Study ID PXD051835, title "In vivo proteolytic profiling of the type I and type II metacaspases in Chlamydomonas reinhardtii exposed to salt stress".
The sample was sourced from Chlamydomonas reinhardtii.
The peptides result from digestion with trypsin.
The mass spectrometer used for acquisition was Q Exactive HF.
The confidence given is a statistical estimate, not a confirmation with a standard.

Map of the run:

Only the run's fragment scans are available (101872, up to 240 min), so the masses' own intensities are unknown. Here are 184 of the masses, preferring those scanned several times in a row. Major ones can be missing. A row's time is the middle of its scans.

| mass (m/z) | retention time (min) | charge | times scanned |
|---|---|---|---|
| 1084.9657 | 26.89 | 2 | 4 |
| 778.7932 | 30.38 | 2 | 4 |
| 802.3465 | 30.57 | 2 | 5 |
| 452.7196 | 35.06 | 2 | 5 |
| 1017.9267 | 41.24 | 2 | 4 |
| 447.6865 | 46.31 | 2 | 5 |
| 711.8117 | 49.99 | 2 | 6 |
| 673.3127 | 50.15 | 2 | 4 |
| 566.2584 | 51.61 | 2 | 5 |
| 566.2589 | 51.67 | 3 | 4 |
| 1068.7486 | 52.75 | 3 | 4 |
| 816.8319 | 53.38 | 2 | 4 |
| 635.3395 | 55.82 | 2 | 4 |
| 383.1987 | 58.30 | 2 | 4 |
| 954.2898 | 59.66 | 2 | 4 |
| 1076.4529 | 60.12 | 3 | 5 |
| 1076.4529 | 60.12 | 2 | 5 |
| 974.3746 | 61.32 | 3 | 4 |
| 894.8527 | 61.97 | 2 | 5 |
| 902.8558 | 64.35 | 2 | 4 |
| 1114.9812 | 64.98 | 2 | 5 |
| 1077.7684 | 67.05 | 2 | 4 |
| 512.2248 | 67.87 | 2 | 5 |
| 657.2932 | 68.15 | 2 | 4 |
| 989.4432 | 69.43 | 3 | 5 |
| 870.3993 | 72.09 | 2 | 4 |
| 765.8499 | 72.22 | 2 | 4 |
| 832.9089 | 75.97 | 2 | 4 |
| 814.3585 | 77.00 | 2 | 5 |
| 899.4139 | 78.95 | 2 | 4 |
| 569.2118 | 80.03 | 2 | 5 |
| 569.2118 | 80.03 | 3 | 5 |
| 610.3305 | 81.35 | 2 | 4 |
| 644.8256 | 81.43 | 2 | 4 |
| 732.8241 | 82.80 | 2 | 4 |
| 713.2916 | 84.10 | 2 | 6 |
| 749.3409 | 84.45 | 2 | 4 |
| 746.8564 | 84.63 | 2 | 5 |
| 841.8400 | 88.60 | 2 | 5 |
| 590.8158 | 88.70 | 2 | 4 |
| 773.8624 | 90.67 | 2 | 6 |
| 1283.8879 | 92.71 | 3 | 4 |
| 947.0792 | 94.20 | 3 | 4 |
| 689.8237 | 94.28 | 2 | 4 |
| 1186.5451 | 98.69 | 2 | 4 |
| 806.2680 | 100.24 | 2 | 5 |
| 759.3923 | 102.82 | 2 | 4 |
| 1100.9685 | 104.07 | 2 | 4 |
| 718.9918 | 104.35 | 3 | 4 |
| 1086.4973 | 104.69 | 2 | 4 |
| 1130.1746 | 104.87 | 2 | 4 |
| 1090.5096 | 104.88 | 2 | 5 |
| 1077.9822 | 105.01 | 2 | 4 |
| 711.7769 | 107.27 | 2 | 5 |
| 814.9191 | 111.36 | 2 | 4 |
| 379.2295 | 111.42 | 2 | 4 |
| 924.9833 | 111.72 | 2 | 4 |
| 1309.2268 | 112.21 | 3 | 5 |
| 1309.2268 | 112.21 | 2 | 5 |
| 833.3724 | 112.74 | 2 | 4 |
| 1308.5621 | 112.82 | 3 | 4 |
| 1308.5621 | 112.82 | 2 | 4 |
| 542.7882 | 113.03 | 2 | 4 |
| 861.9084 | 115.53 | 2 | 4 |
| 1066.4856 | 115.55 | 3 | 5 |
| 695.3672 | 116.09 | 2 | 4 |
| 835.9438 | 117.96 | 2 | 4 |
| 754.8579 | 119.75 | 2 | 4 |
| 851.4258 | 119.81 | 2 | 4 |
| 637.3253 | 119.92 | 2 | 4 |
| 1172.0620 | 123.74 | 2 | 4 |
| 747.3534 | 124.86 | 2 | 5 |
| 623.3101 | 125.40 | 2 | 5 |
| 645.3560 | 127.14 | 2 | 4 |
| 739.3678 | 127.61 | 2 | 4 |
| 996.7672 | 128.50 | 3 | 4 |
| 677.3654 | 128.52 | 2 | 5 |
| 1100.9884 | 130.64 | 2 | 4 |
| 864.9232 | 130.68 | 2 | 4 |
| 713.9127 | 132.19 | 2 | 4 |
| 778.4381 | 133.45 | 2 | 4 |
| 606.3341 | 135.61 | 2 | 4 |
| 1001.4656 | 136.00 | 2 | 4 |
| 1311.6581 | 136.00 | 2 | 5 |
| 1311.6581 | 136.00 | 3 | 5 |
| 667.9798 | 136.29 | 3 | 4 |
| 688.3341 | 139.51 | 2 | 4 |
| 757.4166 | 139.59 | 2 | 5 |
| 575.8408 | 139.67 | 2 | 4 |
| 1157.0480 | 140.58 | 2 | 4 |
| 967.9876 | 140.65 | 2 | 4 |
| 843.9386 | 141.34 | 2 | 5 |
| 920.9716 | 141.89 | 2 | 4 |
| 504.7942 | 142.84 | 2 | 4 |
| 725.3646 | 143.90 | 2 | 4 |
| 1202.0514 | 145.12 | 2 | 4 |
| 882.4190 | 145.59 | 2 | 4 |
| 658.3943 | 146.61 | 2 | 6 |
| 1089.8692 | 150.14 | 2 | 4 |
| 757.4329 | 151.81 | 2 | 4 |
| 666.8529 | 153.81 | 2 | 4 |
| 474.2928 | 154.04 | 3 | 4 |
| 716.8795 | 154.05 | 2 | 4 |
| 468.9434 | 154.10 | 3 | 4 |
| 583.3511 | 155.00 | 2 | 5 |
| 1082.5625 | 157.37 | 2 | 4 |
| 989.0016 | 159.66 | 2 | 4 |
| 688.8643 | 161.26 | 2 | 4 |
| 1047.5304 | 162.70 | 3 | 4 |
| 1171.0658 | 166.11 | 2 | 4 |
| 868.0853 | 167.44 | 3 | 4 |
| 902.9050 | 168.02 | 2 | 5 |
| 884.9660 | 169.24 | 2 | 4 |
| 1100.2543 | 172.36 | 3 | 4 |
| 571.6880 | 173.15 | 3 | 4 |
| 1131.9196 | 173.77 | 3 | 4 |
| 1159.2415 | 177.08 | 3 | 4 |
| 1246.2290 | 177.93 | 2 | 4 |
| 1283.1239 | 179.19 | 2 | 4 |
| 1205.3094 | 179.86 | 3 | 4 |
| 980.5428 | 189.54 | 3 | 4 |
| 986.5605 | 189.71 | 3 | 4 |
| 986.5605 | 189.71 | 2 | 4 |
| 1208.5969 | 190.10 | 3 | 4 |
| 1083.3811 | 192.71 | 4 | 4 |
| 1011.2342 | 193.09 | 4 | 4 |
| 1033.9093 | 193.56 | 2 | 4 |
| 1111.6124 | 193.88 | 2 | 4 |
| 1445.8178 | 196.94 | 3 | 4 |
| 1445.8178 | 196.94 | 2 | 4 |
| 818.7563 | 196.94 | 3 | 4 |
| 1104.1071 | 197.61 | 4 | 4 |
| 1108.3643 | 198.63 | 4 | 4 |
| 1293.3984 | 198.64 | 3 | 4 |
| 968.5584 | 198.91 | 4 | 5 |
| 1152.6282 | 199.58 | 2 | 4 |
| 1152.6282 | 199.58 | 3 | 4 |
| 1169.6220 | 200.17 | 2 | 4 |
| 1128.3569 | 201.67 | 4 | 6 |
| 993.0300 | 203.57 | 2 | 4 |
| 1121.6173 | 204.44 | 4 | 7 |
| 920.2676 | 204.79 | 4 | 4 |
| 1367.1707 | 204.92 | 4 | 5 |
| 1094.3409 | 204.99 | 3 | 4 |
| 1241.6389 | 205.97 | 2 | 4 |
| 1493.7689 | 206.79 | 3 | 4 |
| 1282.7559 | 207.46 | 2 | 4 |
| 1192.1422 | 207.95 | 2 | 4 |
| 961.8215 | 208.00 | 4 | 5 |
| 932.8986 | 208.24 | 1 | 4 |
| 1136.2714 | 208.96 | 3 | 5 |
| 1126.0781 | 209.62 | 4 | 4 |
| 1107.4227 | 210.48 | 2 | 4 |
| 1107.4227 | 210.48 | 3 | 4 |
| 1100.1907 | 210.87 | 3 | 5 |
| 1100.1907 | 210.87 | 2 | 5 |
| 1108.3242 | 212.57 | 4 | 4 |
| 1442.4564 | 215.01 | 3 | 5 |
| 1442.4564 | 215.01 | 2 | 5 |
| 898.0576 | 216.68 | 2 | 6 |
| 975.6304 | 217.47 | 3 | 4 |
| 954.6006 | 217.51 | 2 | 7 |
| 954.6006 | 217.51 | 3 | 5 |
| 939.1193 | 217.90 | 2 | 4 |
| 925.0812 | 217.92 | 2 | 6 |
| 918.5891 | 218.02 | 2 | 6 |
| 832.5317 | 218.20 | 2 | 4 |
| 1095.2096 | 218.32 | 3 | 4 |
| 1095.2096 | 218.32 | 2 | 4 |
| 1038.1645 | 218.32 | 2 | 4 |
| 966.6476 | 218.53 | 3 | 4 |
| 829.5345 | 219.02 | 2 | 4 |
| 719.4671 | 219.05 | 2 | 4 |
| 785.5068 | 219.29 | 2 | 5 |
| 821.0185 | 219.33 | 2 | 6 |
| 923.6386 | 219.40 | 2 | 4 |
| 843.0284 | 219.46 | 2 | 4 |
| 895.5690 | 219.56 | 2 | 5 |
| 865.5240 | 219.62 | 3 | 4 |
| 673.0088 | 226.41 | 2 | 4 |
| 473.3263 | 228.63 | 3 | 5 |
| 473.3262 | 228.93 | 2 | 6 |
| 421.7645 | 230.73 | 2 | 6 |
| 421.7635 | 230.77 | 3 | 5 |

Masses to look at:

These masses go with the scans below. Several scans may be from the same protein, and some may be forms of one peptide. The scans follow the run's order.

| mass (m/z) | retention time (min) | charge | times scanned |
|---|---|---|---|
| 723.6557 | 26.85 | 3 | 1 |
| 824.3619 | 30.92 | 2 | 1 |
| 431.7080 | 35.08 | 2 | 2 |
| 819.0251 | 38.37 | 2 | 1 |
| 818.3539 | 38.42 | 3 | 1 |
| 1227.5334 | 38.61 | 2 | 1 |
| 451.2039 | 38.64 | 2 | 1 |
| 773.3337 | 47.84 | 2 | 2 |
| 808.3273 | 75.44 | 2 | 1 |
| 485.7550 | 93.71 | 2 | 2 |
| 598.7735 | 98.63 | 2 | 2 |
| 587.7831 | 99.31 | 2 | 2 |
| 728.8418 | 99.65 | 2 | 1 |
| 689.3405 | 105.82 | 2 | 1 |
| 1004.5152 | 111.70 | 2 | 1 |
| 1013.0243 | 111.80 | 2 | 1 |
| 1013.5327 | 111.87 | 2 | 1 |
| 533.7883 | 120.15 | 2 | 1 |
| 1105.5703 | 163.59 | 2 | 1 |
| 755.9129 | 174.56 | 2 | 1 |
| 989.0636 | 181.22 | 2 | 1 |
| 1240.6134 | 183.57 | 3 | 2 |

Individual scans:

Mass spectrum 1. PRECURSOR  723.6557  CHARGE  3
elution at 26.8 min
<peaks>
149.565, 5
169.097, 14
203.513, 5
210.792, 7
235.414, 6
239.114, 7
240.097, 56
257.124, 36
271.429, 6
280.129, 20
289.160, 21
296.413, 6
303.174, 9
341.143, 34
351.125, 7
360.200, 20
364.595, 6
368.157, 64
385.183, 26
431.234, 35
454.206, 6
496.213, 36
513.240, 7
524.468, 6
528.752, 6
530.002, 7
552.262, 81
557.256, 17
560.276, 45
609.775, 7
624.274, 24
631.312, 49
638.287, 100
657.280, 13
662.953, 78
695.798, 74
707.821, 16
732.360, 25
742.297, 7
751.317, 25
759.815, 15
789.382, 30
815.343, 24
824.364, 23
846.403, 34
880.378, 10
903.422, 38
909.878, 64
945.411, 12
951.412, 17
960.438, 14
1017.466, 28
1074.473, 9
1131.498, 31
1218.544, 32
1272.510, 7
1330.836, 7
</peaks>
Explained peaks:
y3 +GGR 289.160
y4 +A 360.200
y5 +A 431.234
y6 +E 560.276
y7 +A 631.312
y8 +T 732.360
y9 +G 789.382
y10 +G 846.403
y11 +G 903.422
y12 +G 960.438
y13 +G 1017.466
y14 +G 1074.473
y15 +G 1131.498
y16 +S 1218.544
y16^2 609.775
b2 +(-17.03)-QQ 240.097
b3 +Q 368.157
b4 +Q 496.213
b5 +Q 624.274
b7 +QQ 880.378
b8 +A 951.412
y15-H2O^2 557.256
b3-NH3 351.125
int QQ 257.124
int QQQ 385.183
int QQQQ 513.240
Rank 1: (-17.03)-QQQQQQQASGGGGGGGTAEAAGGR (probable)
Source protein: Aminotransferase class I/classII large domain-containing protein (CHLRE_14g608700v5, A0A2K3CX34)

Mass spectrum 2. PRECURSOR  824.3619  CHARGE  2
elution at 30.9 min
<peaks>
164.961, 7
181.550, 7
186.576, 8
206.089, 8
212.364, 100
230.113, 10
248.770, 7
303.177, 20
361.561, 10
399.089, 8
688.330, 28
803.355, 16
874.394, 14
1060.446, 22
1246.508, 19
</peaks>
Explained peaks:
y2 +QR 303.177
y7 688.330
y8 +D 803.355
y9 +A 874.394
y11 +DA 1060.446
y13 +GE 1246.508
b3 +AAS 230.113
Rank 1: AASATGEDAADGAAADQR (probable)
Source protein: Paladin (CHLRE_01g054800v5, A0A2K3E8A8)

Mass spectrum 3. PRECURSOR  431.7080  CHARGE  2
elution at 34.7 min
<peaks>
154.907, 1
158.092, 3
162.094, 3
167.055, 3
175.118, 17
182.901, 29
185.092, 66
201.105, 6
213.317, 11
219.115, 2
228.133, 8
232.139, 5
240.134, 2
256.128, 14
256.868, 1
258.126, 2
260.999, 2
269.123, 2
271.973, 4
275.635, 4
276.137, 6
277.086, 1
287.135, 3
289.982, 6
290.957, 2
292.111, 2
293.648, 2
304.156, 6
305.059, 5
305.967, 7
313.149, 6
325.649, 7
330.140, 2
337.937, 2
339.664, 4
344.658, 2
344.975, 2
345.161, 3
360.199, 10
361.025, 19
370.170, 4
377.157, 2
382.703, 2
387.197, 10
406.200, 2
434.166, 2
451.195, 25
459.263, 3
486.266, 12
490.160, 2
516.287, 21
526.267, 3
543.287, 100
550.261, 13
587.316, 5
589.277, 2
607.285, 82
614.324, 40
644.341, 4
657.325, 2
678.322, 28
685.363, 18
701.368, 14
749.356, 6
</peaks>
Explained peaks:
y1 +R 175.118
y3 +M(+15.99)E 451.195
y4 +V 550.261
y4^2 275.635
y5 +G 607.285
y6 +A 678.322
y6^2 339.664
y7 +A 749.356
b2 +(+42.01)-AA 185.092
b3 +A 256.128
b4 +G 313.149
y1-NH3 158.092
y2-NH3 287.135
y3-CH4SO 387.197
y3-NH3 434.166
y4-CH4SO 486.266
y5-CH4SO 543.287
y5-H2O 589.277
y6-CH4SO 614.324
y7-CH4SO 685.363
a3 228.133
int M(+15.99)E 277.086
Rank 1: (+42.01)-AAAGVM(+15.99)ER (secure)
Source protein: CSN8/PSMD8/EIF3K domain-containing protein (CHLRE_14g608850v5, A0A2K3CX68)

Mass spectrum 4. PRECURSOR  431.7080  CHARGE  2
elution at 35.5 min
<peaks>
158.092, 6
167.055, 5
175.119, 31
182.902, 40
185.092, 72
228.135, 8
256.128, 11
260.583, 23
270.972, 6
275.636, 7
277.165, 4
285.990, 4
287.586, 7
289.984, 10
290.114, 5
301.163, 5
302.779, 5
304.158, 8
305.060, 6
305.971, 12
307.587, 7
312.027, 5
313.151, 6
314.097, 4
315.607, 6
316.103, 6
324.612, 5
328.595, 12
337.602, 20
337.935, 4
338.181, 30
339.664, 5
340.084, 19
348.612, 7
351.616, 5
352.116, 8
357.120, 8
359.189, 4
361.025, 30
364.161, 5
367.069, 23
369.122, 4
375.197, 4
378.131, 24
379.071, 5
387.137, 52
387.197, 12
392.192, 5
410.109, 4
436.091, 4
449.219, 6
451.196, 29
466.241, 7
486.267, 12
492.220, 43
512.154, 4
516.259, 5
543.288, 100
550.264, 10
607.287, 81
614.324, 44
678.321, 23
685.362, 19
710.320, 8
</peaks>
Same precursor as scan 3. Shared peaks include scan 3's b4, y1, y3, y4, y4^2, y5, y6 and y6^2.
Explained peaks:
y1 +R 175.119
y2 +E 304.158
y3 +M(+15.99) 451.196
y4 +V 550.264
y4^2 275.636
y5 +G 607.287
y6 +A 678.321
y6^2 339.664
b2 +(+42.01)-AA 185.092
b3 +A 256.128
b4 +G 313.151
y1-NH3 158.092
y3-CH4SO 387.197
y4-CH4SO 486.267
y5-CH4SO 543.288
y6-CH4SO 614.324
y7-CH4SO 685.362
a3 228.135
Rank 1: (+42.01)-AAAGVM(+15.99)ER (secure)
Source protein: CSN8/PSMD8/EIF3K domain-containing protein (CHLRE_14g608850v5, A0A2K3CX68)

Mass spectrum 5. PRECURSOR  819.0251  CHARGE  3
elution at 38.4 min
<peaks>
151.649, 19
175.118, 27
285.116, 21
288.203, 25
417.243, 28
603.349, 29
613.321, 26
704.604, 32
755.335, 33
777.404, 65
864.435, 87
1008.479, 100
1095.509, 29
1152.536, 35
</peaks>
Explained peaks:
y1 +R 175.118
y2 +L 288.203
y3 +E 417.243
y5 +SV 603.349
y7 +SS 777.404
y8 +S 864.435
y10 +GS 1008.479
y11 +S 1095.509
y12 +G 1152.536
Rank 1: AGASSSSGSSSSSSSSGSGSSSSSVELR at M+2 (probable)
Source protein: magnesium chelatase (CHLRE_11g477625v5, A0A2K3D8F4)

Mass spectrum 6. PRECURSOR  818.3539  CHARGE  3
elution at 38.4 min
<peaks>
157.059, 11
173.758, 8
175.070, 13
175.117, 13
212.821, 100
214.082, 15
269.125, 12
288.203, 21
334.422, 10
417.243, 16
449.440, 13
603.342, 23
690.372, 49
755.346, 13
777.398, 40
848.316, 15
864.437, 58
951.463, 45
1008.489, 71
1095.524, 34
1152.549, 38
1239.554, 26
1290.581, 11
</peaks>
Explained peaks:
y1 +R 175.117
y2 +L 288.203
y3 +E 417.243
y5 +SV 603.342
y6 +S 690.372
y7 +S 777.398
y8 +S 864.437
y9 +S 951.463
y10 +G 1008.489
y11 +S 1095.524
y12 +G 1152.549
y13 +S 1239.554
b4-H2O 269.125
b11-H2O 848.316
int SS-H2O 157.059
int SS 175.070
Rank 1: AGASSSSGSSSSSSSSGSGSSSSSVELR (probable)
Source protein: magnesium chelatase (CHLRE_11g477625v5, A0A2K3D8F4)

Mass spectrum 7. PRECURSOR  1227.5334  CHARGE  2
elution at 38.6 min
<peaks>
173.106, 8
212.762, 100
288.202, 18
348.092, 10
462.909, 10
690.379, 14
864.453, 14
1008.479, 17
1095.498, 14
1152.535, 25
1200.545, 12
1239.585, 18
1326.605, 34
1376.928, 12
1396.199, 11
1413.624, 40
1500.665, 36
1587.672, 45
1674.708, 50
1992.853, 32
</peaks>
Explained peaks:
y2 +LR 288.202
y6 690.379
y8 +SS 864.453
y10 +GS 1008.479
y12 +GS 1152.535
y13 +S 1239.585
y14 +S 1326.605
y15 +S 1413.624
y16 +S 1500.665
y17 +S 1587.672
y18 +S 1674.708
y22 1992.853
Rank 1: AGASSSSGSSSSSSSSGSGSSSSSVELR at M+1 (probable)
Source protein: magnesium chelatase (CHLRE_11g477625v5, A0A2K3D8F4)

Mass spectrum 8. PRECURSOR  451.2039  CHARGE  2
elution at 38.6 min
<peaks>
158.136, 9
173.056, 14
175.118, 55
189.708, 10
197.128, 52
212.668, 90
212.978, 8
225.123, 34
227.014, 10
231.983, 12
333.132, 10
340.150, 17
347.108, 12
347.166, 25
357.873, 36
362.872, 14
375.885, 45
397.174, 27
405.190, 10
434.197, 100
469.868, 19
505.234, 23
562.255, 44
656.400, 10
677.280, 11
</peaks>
Explained peaks:
y1 +R 175.118
y3 +GD 347.166
y4 +S 434.197
y5 +A 505.234
y6 +G 562.255
y7 +D 677.280
b2 +(-17.03)-QL 225.123
b3 +D 340.150
b4 +G 397.174
a2 197.128
int DG 173.056
Rank 1: (-17.03)-QLDGASGDR (secure)
Source protein: Uncharacterized protein (CHLRE_17g720450v5, A0A2K3CQA7)

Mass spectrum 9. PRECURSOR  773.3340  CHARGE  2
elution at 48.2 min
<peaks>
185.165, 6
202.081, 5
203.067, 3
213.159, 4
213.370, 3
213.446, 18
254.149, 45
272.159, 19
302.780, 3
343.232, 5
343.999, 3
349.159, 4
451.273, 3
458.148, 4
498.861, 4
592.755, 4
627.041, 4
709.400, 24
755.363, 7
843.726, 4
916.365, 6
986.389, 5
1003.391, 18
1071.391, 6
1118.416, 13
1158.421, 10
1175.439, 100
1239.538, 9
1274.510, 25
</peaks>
Explained peaks:
y4 458.148
y8 916.365
y9 +S 1003.391
y10 +D 1118.416
y11 +G 1175.439
y12 +V 1274.510
b3 +ASL 272.159
b12 1239.538
y2-H2O 202.081
y2-NH3 203.067
y11-NH3 1158.421
b3-H2O 254.149
int LV-CO 185.165
int LV 213.159
Rank 1: ASLVGDSTQTQESNS and a sodium ion in place of a proton (+21.982 Da), position not fixed by the fragments (probable)
Source protein: ATP-dependent Clp protease proteolytic subunit (clpP, P42380)

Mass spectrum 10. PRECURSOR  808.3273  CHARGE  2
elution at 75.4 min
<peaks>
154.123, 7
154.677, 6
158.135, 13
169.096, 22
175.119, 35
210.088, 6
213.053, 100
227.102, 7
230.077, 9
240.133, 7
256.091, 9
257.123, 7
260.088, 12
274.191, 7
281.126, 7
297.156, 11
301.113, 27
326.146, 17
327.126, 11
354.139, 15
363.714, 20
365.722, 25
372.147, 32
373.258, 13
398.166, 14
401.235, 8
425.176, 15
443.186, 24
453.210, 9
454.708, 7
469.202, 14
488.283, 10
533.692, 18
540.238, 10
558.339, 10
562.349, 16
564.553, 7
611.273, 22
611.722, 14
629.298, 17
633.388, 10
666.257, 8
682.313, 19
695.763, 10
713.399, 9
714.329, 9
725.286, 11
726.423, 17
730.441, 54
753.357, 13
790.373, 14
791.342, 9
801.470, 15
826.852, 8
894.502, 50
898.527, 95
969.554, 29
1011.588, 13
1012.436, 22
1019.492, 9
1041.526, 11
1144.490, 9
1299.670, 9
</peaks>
Explained peaks: nothing assigned
Rank 1: no reliable match

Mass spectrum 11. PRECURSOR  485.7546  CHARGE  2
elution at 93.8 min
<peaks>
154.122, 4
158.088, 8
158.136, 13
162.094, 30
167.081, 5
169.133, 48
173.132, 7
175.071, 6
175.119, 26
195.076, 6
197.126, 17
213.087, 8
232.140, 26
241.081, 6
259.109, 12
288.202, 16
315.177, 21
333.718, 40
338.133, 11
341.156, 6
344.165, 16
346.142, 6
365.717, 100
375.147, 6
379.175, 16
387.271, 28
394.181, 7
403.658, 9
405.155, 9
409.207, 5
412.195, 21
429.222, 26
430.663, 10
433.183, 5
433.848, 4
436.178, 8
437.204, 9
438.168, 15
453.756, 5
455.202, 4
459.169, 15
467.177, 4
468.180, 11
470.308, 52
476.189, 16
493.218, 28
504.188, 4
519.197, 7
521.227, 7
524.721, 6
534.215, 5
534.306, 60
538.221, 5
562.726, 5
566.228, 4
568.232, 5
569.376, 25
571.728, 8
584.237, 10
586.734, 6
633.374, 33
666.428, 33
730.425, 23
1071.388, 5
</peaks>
Explained peaks:
y1 +R 175.119
y2 +L 288.202
y3 +V 387.271
y4 +M(+15.99) 534.306
y5 +V 633.374
y6 +P 730.425
y6^2 365.717
b2 +(-17.03)-QE 241.081
b3 +P 338.133
b4 +V 437.204
b5 +M(+15.99) 584.237
y4-CH4SO 470.308
y5-CH4SO 569.376
y6-CH4SO 666.428
y6-CH4SO^2 333.718
b5-H2O 566.228
a2 213.087
a4 409.207
precursor-CH4SO^2 453.756
int PVM(+15.99) 344.165
Rank 1: (-17.03)-QEPVM(+15.99)VLR (secure)
Source protein: S1 motif domain-containing protein (CHLRE_12g490000v5, A0A2K3D261)

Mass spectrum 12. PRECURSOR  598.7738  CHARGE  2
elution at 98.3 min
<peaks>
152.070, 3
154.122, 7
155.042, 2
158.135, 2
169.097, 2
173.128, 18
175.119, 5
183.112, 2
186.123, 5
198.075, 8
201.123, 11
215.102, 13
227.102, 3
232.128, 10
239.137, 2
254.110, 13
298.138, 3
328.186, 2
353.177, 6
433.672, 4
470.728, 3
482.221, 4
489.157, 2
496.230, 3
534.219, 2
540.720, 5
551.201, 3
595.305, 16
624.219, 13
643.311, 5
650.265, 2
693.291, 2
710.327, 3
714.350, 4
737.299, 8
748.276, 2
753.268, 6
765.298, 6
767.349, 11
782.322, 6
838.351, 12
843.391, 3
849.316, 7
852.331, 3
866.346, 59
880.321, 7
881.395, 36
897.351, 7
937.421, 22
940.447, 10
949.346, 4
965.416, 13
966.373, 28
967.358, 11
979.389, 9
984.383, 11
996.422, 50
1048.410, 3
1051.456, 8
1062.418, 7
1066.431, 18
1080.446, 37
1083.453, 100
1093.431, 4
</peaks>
Explained peaks:
y2 +NV 232.128
y4 +E(+21.98)V 482.221
y5 +I 595.305
y6 +D 710.327
y7 +G 767.349
y8 +N 881.395
y9 +D 996.422
y10 +S 1083.453
b2 +IS 201.123
b8 866.346
b9 +V 965.416
y2-NH3 215.102
y9-NH3 979.389
y10-NH3 1066.431
b2-H2O 183.112
b3-H2O 298.138
b8-NH3 849.316
a2 173.128
a8 838.351
a9 937.421
Rank 1: ISDNGDIEVNV and a sodium ion in place of a proton (+21.982 Da), position not fixed by the fragments (probable)
Source protein: Uncharacterized protein (CHLRE_02g093650v5, A8I9I9)

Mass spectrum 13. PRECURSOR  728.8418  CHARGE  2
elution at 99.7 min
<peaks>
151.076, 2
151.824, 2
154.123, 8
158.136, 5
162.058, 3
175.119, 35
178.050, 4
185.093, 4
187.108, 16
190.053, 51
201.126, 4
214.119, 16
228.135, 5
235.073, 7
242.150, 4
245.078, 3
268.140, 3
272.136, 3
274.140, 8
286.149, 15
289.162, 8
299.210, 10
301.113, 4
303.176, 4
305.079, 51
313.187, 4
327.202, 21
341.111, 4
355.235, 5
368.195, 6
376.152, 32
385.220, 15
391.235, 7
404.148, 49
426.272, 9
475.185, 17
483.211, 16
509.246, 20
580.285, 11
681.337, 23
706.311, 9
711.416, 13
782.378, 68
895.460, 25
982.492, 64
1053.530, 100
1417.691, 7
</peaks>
Explained peaks:
y1 +R 175.119
y3 +GG 289.162
y5 +GY 509.246
y6 +A 580.285
y7 +T 681.337
y8 +T 782.378
y9 +I 895.460
y10 +S 982.492
y11 +A 1053.530
b1 +(+42.01)-M(+15.99) 190.053
b2 +D 305.079
b3 +V 404.148
b4 +A 475.185
y3-NH3 272.136
a1 162.058
a3 376.152
int TTA 274.140
Rank 1: (+42.01)-M(+15.99)DVASITTAGYGGR (secure)
Source protein: Cilia- and flagella-associated protein 43 (CHLRE_08g374700v5, A0A2K3DHL8)

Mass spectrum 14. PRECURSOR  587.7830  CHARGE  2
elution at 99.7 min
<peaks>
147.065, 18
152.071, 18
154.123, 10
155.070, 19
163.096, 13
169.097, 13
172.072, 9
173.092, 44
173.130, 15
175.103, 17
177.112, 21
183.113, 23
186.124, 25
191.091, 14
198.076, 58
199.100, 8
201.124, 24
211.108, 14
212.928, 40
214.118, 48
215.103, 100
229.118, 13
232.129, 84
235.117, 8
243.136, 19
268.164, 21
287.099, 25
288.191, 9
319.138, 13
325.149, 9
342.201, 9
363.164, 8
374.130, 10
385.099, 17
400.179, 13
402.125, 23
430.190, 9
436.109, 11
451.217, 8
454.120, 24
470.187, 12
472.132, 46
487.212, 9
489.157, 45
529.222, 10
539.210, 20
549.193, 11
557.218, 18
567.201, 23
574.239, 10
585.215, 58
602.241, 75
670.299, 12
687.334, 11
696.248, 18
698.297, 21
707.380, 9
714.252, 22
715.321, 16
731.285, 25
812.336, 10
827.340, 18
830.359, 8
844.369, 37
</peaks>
Compared with scan 12, the neutral mass is about 21.98 Da lighter. Recurring here: that scan's b2 and y2. Moved by the same mass: scan 12's b8 to 844.369.
Explained peaks:
y2 +NV 232.129
b2 +IS 201.124
b4 +DN 430.190
b5 +G 487.212
b6 +D 602.241
b7 +I 715.321
b8 +E 844.369
y2-H2O 214.118
y2-NH3 215.103
b2-H2O 183.113
b5-NH3 470.187
b6-NH3 585.215
b7-NH3 698.297
b8-NH3 827.340
a2 173.130
a7 687.334
int DNG 287.099
int IEV 342.201
int SDNG 374.130
int NGDI 400.179
int DNGD 402.125
Rank 1: ISDNGDIEVNV (secure)
Source protein: Uncharacterized protein (CHLRE_02g093650v5, A8I9I9)

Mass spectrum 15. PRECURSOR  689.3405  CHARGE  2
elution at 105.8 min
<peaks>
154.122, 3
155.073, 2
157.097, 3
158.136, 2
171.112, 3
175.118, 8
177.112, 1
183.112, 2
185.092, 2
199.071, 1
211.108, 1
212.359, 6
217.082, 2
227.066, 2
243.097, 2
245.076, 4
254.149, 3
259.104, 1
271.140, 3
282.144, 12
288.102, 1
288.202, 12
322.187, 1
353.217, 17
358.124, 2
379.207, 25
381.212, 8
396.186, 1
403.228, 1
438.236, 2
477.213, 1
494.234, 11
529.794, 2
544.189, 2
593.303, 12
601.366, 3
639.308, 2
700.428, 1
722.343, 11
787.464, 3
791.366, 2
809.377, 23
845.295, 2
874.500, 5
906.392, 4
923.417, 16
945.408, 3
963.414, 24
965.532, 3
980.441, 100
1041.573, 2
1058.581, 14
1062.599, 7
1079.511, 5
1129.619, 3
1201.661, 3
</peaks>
Explained peaks:
y1 +R 175.118
y2 +F 322.187
y3 +G 379.207
y4 +D 494.234
y5 +V 593.303
y6 +E 722.343
y7 +S 809.377
y8 +N 923.417
y9 +G 980.441
y10 +V 1079.511
y4-NH3 477.213
y7-H2O 791.366
y7-H2O^2 396.186
y8-NH3 906.392
y9-NH3 963.414
b2-NH3 211.108
b3-NH3 282.144
b4-NH3 381.212
b5-NH3 438.236
b7-NH3 639.308
int VG 157.097
int VA 171.112
int SE-H2O 199.071
int SE 217.082
int GNS 259.104
int VGN 271.140
Rank 1: QVAVGNSEVDGFR (secure)
Source protein: Translocase of chloroplast 34 homolog, chloroplastic (TOC34, A8HYJ1)

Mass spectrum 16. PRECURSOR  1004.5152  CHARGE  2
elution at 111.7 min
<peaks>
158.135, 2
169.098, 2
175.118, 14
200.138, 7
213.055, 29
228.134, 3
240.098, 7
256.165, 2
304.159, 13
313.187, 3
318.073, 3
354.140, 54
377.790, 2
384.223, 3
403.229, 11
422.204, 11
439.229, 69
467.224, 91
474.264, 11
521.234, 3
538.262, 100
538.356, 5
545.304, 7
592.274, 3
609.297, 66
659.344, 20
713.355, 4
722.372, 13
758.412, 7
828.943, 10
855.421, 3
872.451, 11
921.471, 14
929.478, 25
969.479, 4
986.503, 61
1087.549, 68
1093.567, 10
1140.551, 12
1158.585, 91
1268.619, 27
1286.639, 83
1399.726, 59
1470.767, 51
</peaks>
Explained peaks:
y1 +R 175.118
y2 +E 304.159
y3 +V 403.229
y4 +A 474.264
y5 +A 545.304
y6 +N 659.344
y7 +V 758.412
y8 +N 872.451
y9 +G 929.478
y10 +G 986.503
y11 +T 1087.549
y12 +A 1158.585
y13 +Q 1286.639
y14 +L 1399.726
y15 +A 1470.767
b2 +(-17.03)-QQ 240.098
b3 +N 354.140
b4 +I 467.224
b5 +A 538.262
b6 +A 609.297
b7 +L 722.372
b9 +QA 921.471
y8-NH3 855.421
y10-NH3 969.479
y13-H2O 1268.619
b5-NH3 521.234
b6-NH3 592.274
a4 439.229
int NI-CO 200.138
int NI 228.134
int IAA 256.165
int ALQ 313.187
int AALQ 384.223
Rank 1: (-17.03)-QQNIAALQATGGNVNAAVER (secure)
Source protein: Ubiquilin (CHLRE_15g637100v5, A0A2K3CWJ7)

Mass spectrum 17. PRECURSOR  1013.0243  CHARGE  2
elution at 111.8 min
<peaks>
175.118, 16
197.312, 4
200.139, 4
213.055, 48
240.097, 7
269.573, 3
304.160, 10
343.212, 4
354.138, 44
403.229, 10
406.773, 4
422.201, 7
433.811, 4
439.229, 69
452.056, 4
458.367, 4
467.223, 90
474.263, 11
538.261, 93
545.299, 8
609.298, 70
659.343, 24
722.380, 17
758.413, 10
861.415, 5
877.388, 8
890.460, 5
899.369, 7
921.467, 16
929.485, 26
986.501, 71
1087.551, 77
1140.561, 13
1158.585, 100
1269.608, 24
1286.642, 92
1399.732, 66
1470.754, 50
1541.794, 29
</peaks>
Against scan 16, the neutral mass is about 17.02 Da heavier. The peaks in common include that scan's y7, y9, y10, y11, y12, y13, y14 and y15.
Explained peaks:
y1 +R 175.118
y2 +E 304.160
y3 +V 403.229
y4 +A 474.263
y5 +A 545.299
y6 +N 659.343
y7 +V 758.413
y9 +GN 929.485
y10 +G 986.501
y11 +T 1087.551
y12 +A 1158.585
y13 +Q 1286.642
y14 +L 1399.732
y15 +A 1470.754
y16 +A 1541.794
y12-H2O 1140.561
y13-NH3 1269.608
b2-NH3 240.097
b3-NH3 354.138
b4-NH3 467.223
b5-NH3 538.261
b6-NH3 609.298
b7-NH3 722.380
b9-NH3 921.467
Rank 1: QQNIAALQATGGNVNAAVER (secure)
Source protein: Ubiquilin (CHLRE_15g637100v5, A0A2K3CWJ7)

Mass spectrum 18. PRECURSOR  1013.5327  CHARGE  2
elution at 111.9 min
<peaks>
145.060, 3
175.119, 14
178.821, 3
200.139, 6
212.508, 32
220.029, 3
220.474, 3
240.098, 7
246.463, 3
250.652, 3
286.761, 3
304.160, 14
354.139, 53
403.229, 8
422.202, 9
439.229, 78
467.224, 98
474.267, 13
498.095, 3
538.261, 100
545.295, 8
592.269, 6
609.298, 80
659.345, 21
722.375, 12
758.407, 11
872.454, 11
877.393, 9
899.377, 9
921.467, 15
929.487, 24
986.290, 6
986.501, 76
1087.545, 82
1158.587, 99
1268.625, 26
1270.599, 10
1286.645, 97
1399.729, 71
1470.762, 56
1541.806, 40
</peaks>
Explained peaks:
y1 +R 175.119
y2 +E 304.160
y3 +V 403.229
y4 +A 474.267
y5 +A 545.295
y6 +N 659.345
y7 +V 758.407
y8 +N 872.454
y9 +G 929.487
y10 +G 986.501
y11 +T 1087.545
y12 +A 1158.587
y13 +Q 1286.645
y14 +L 1399.729
y15 +A 1470.762
y16 +A 1541.806
y13-H2O 1268.625
b2-NH3 240.098
b3-NH3 354.139
b4-NH3 467.224
b5-NH3 538.261
b6-NH3 609.298
b7-NH3 722.375
b9-NH3 921.467
Rank 1: QQNIAALQATGGNVNAAVER at M+1 (favoured); alternatively Q(+0.98)QNIAALQATGGNVNAAVER (outside chance)
Deamidation and a 13C precursor both add about 1 Da.
Source protein: Ubiquilin (CHLRE_15g637100v5, A0A2K3CWJ7)

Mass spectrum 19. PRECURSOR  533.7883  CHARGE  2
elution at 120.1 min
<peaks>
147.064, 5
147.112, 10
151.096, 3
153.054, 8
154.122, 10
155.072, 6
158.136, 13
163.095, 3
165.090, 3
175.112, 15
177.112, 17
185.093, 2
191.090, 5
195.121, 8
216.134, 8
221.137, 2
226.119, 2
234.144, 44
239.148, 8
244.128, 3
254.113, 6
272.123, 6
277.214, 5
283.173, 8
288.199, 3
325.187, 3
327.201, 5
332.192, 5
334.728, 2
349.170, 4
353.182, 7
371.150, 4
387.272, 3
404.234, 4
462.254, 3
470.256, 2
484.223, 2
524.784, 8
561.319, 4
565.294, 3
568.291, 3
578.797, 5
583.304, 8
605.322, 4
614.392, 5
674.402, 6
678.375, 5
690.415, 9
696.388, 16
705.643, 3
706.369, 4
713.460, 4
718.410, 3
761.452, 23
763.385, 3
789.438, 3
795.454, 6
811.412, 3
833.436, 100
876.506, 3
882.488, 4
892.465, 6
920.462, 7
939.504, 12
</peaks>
Explained peaks: nothing assigned
Rank 1: no reliable match

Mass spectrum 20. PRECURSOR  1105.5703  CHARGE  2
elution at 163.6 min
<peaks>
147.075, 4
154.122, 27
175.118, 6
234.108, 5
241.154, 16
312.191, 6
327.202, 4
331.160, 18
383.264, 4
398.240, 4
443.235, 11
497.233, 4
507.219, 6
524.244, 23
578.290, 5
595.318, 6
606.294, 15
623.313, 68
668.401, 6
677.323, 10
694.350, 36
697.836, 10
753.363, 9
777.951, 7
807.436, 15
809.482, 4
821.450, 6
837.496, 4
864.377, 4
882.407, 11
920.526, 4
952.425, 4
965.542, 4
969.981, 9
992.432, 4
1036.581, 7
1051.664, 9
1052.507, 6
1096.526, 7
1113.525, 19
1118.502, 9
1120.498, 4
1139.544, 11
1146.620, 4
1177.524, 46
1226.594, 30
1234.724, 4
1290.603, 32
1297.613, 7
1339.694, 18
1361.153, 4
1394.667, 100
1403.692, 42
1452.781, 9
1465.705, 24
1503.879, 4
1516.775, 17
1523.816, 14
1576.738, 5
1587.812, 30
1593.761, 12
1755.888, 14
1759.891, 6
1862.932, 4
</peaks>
Explained peaks:
y1 +R 175.118
y9 1120.498
y10 +G 1177.524
y11 +I 1290.603
y12 +I 1403.692
y13 +I 1516.775
y14 +A 1587.812
b5 524.244
b6 +V 623.313
b7 +A 694.350
b8 +I 807.436
b9 +I 920.526
y10-CH4SO 1113.525
y12-CH4SO 1339.694
y13-CH4SO 1452.781
y14-CH4SO 1523.816
b5-NH3 507.219
b7-NH3 677.323
a6 595.318
int NVAI 398.240
Rank 1: (-17.03)-QIANNVAIIIGQQEEM(+15.99)NAVR (secure)
Source protein: Small ribosomal subunit protein uS2c (rps2, A0A218N8X3)

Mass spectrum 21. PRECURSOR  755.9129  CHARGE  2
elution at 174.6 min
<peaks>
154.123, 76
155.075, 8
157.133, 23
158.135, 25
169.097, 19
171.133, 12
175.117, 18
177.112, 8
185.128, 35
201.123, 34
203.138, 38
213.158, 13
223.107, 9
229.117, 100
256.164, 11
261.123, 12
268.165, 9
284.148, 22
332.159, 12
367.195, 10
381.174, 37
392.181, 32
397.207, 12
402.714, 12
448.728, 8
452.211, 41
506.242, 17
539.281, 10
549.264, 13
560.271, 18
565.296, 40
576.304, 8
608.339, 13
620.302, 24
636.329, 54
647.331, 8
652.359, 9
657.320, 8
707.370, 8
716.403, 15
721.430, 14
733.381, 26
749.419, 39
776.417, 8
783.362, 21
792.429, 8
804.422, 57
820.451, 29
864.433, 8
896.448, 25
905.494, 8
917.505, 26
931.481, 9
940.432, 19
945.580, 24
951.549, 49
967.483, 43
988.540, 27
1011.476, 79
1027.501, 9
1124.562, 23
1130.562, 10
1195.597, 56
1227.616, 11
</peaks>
Explained peaks:
y2 +AL 203.138
y10 951.549
b2 +VE 229.117
b3 +Y 392.181
b5 +PA 560.271
b6 +P 657.320
b9 +PGE 940.432
b10 +A 1011.476
b11 +L 1124.562
b12 +A 1195.597
y2-H2O 185.128
a2 201.123
int ALA 256.164
int YPA 332.159
int PPGE 381.174
int PPGEA 452.211
int PGEALA 539.281
int PAPPGE 549.264
int PPGEAL 565.296
Rank 1: VEYPAPPGEALALAL (secure)
Source protein: Metallo-beta-lactamase domain-containing protein (CHLRE_10g442950v5, A8II58)

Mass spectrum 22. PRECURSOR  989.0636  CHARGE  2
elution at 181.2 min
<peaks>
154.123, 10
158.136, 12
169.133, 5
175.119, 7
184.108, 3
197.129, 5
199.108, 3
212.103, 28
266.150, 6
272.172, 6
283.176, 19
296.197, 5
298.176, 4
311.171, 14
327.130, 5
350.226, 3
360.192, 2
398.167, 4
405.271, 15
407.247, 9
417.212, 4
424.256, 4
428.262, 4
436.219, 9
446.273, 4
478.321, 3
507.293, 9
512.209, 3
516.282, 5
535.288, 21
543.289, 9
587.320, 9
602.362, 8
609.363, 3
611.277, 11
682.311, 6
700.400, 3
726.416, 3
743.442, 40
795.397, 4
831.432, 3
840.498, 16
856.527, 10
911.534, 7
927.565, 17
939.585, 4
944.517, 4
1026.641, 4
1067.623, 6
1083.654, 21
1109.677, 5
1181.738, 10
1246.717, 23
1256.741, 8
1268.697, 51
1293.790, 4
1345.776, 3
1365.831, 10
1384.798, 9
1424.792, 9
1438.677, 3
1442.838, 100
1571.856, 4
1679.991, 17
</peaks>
Explained peaks:
y1 +R 175.119
y4 +TGL 446.273
y7 +PTV 743.442
y8 +I 856.527
y9 +A 927.565
y10 +V 1026.641
y11 +G 1083.654
y12 +Y 1246.717
y13 +V 1345.776
y14 +P 1442.838
b4 436.219
b5 +V 535.288
y4-H2O 428.262
y7-NH3 726.416
a2 197.129
a5 507.293
int PN-CO 184.108
int PT 199.108
int PN 212.103
int VPV 296.197
int PTV 298.176
int PNV 311.171
int PVY 360.192
int PVYG 417.212
int IPNV 424.256
int PVYGV 516.282
int PVYGVA 587.320
Rank 1: (-17.03)-QIPNVPVYGVAIPTVTGLR (secure)
Source protein: Paladin (CHLRE_01g054800v5, A0A2K3E8A8)

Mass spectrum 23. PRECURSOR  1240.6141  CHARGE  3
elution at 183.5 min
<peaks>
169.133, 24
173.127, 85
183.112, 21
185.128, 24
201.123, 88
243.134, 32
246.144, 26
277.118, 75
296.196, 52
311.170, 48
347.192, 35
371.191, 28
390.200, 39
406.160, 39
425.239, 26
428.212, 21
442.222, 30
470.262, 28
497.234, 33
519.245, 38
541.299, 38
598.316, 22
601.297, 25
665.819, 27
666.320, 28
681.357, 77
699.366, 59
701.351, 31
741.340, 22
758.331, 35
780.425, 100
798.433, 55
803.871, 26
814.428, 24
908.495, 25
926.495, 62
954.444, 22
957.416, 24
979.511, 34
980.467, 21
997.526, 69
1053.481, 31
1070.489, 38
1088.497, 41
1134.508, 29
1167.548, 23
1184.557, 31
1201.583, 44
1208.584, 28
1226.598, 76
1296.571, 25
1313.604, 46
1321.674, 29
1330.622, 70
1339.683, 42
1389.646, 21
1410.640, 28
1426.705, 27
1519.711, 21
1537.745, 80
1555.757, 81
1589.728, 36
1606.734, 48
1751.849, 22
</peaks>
Explained peaks:
y3 +VGA 246.144
y4 +T 347.192
b2 +LA 185.128
b5 +VDA 470.262
b6 +A 541.299
b7 +G 598.316
b8 +T 699.366
b9 +V 798.433
b10 +Q 926.495
b11 +A 997.526
b14 +GGD 1226.598
b15 +L 1339.683
b16 +S 1426.705
b17 +E 1555.757
b8-H2O 681.357
b9-H2O 780.425
b11-H2O 979.511
b14-H2O 1208.584
b15-H2O 1321.674
b17-H2O 1537.745
int TV-CO 173.127
int TV-H2O 183.112
int TV 201.123
int LE 243.134
int EF 277.118
int PVN 311.170
int LEF 390.200
int EFE 406.160
int LEFE 519.245
Rank 1: LAVDAAGTVQAGGDLSEPVNTTNNM(+15.99)SLLEFELVTVGA (probable)
Source protein: Single-stranded DNA binding protein Ssb-like OB fold domain-containing protein (CHLRE_03g208000v5, A8IX19)

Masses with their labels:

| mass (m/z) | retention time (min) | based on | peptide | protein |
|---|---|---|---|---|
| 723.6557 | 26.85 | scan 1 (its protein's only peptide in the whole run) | (-17.03)-QQQQQQQASGGGGGGGTAEAAGGR | Aminotransferase class I/classII large domain-containing protein (A0A2K3CX34) (rests on one peptide) |
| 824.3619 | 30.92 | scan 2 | AASATGEDAADGAAADQR | Paladin (A0A2K3E8A8) |
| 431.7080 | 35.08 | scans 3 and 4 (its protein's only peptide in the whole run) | (+42.01)-AAAGVM(+15.99)ER | CSN8/PSMD8/EIF3K domain-containing protein (A0A2K3CX68) (rests on one peptide) |
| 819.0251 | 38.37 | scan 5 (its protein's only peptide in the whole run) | AGASSSSGSSSSSSSSGSGSSSSSVELR at M+2 | magnesium chelatase (A0A2K3D8F4) (rests on one peptide) |
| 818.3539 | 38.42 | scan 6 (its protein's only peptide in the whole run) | AGASSSSGSSSSSSSSGSGSSSSSVELR | magnesium chelatase (A0A2K3D8F4) (rests on one peptide) |
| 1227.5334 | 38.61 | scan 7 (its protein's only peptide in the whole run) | AGASSSSGSSSSSSSSGSGSSSSSVELR at M+1 | magnesium chelatase (A0A2K3D8F4) (rests on one peptide) |
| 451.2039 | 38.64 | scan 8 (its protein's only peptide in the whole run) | (-17.03)-QLDGASGDR | Uncharacterized protein (A0A2K3CQA7) (rests on one peptide) |
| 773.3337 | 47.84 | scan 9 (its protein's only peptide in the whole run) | ASLVGDSTQTQESNS + a sodium ion in place of a proton (+21.982 Da) (site open) | clpP (rests on one peptide) |
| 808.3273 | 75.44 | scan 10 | unknown | - |
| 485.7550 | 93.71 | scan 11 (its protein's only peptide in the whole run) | (-17.03)-QEPVM(+15.99)VLR | S1 motif domain-containing protein (A0A2K3D261) (rests on one peptide) |
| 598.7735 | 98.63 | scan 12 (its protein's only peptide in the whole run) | ISDNGDIEVNV + a sodium ion in place of a proton (+21.982 Da) (site open) | Uncharacterized protein (A8I9I9) (rests on one peptide) |
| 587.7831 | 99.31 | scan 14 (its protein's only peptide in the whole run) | ISDNGDIEVNV | Uncharacterized protein (A8I9I9) (rests on one peptide) |
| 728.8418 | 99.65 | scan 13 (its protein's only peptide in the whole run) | (+42.01)-M(+15.99)DVASITTAGYGGR | Cilia- and flagella-associated protein 43 (A0A2K3DHL8) (rests on one peptide) |
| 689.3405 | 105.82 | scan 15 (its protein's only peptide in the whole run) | QVAVGNSEVDGFR | TOC34 (rests on one peptide) |
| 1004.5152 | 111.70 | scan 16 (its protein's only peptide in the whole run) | (-17.03)-QQNIAALQATGGNVNAAVER | Ubiquilin (A0A2K3CWJ7) (rests on one peptide) |
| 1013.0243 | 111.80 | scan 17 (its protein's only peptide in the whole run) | QQNIAALQATGGNVNAAVER | Ubiquilin (A0A2K3CWJ7) (rests on one peptide) |
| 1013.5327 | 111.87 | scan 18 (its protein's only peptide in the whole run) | QQNIAALQATGGNVNAAVER at M+1 (uncertain) | Ubiquilin (A0A2K3CWJ7) (rests on one peptide) |
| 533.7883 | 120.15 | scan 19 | unknown | - |
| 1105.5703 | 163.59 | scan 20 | (-17.03)-QIANNVAIIIGQQEEM(+15.99)NAVR | rps2 |
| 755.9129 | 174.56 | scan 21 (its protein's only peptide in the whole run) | VEYPAPPGEALALAL | Metallo-beta-lactamase domain-containing protein (A8II58) (rests on one peptide) |
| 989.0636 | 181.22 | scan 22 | (-17.03)-QIPNVPVYGVAIPTVTGLR | Paladin (A0A2K3E8A8) |
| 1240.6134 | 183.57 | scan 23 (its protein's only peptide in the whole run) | LAVDAAGTVQAGGDLSEPVNTTNNM(+15.99)SLLEFELVTVGA | Single-stranded DNA binding protein Ssb-like OB fold domain-containing protein (A8IX19) (rests on one peptide) |

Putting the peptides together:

- Scans 2 and 22: 2 peptides of Paladin (CHLRE_01g054800v5, A0A2K3E8A8). These scans cover residues 58-76 and 708-725 of its 1272 residues.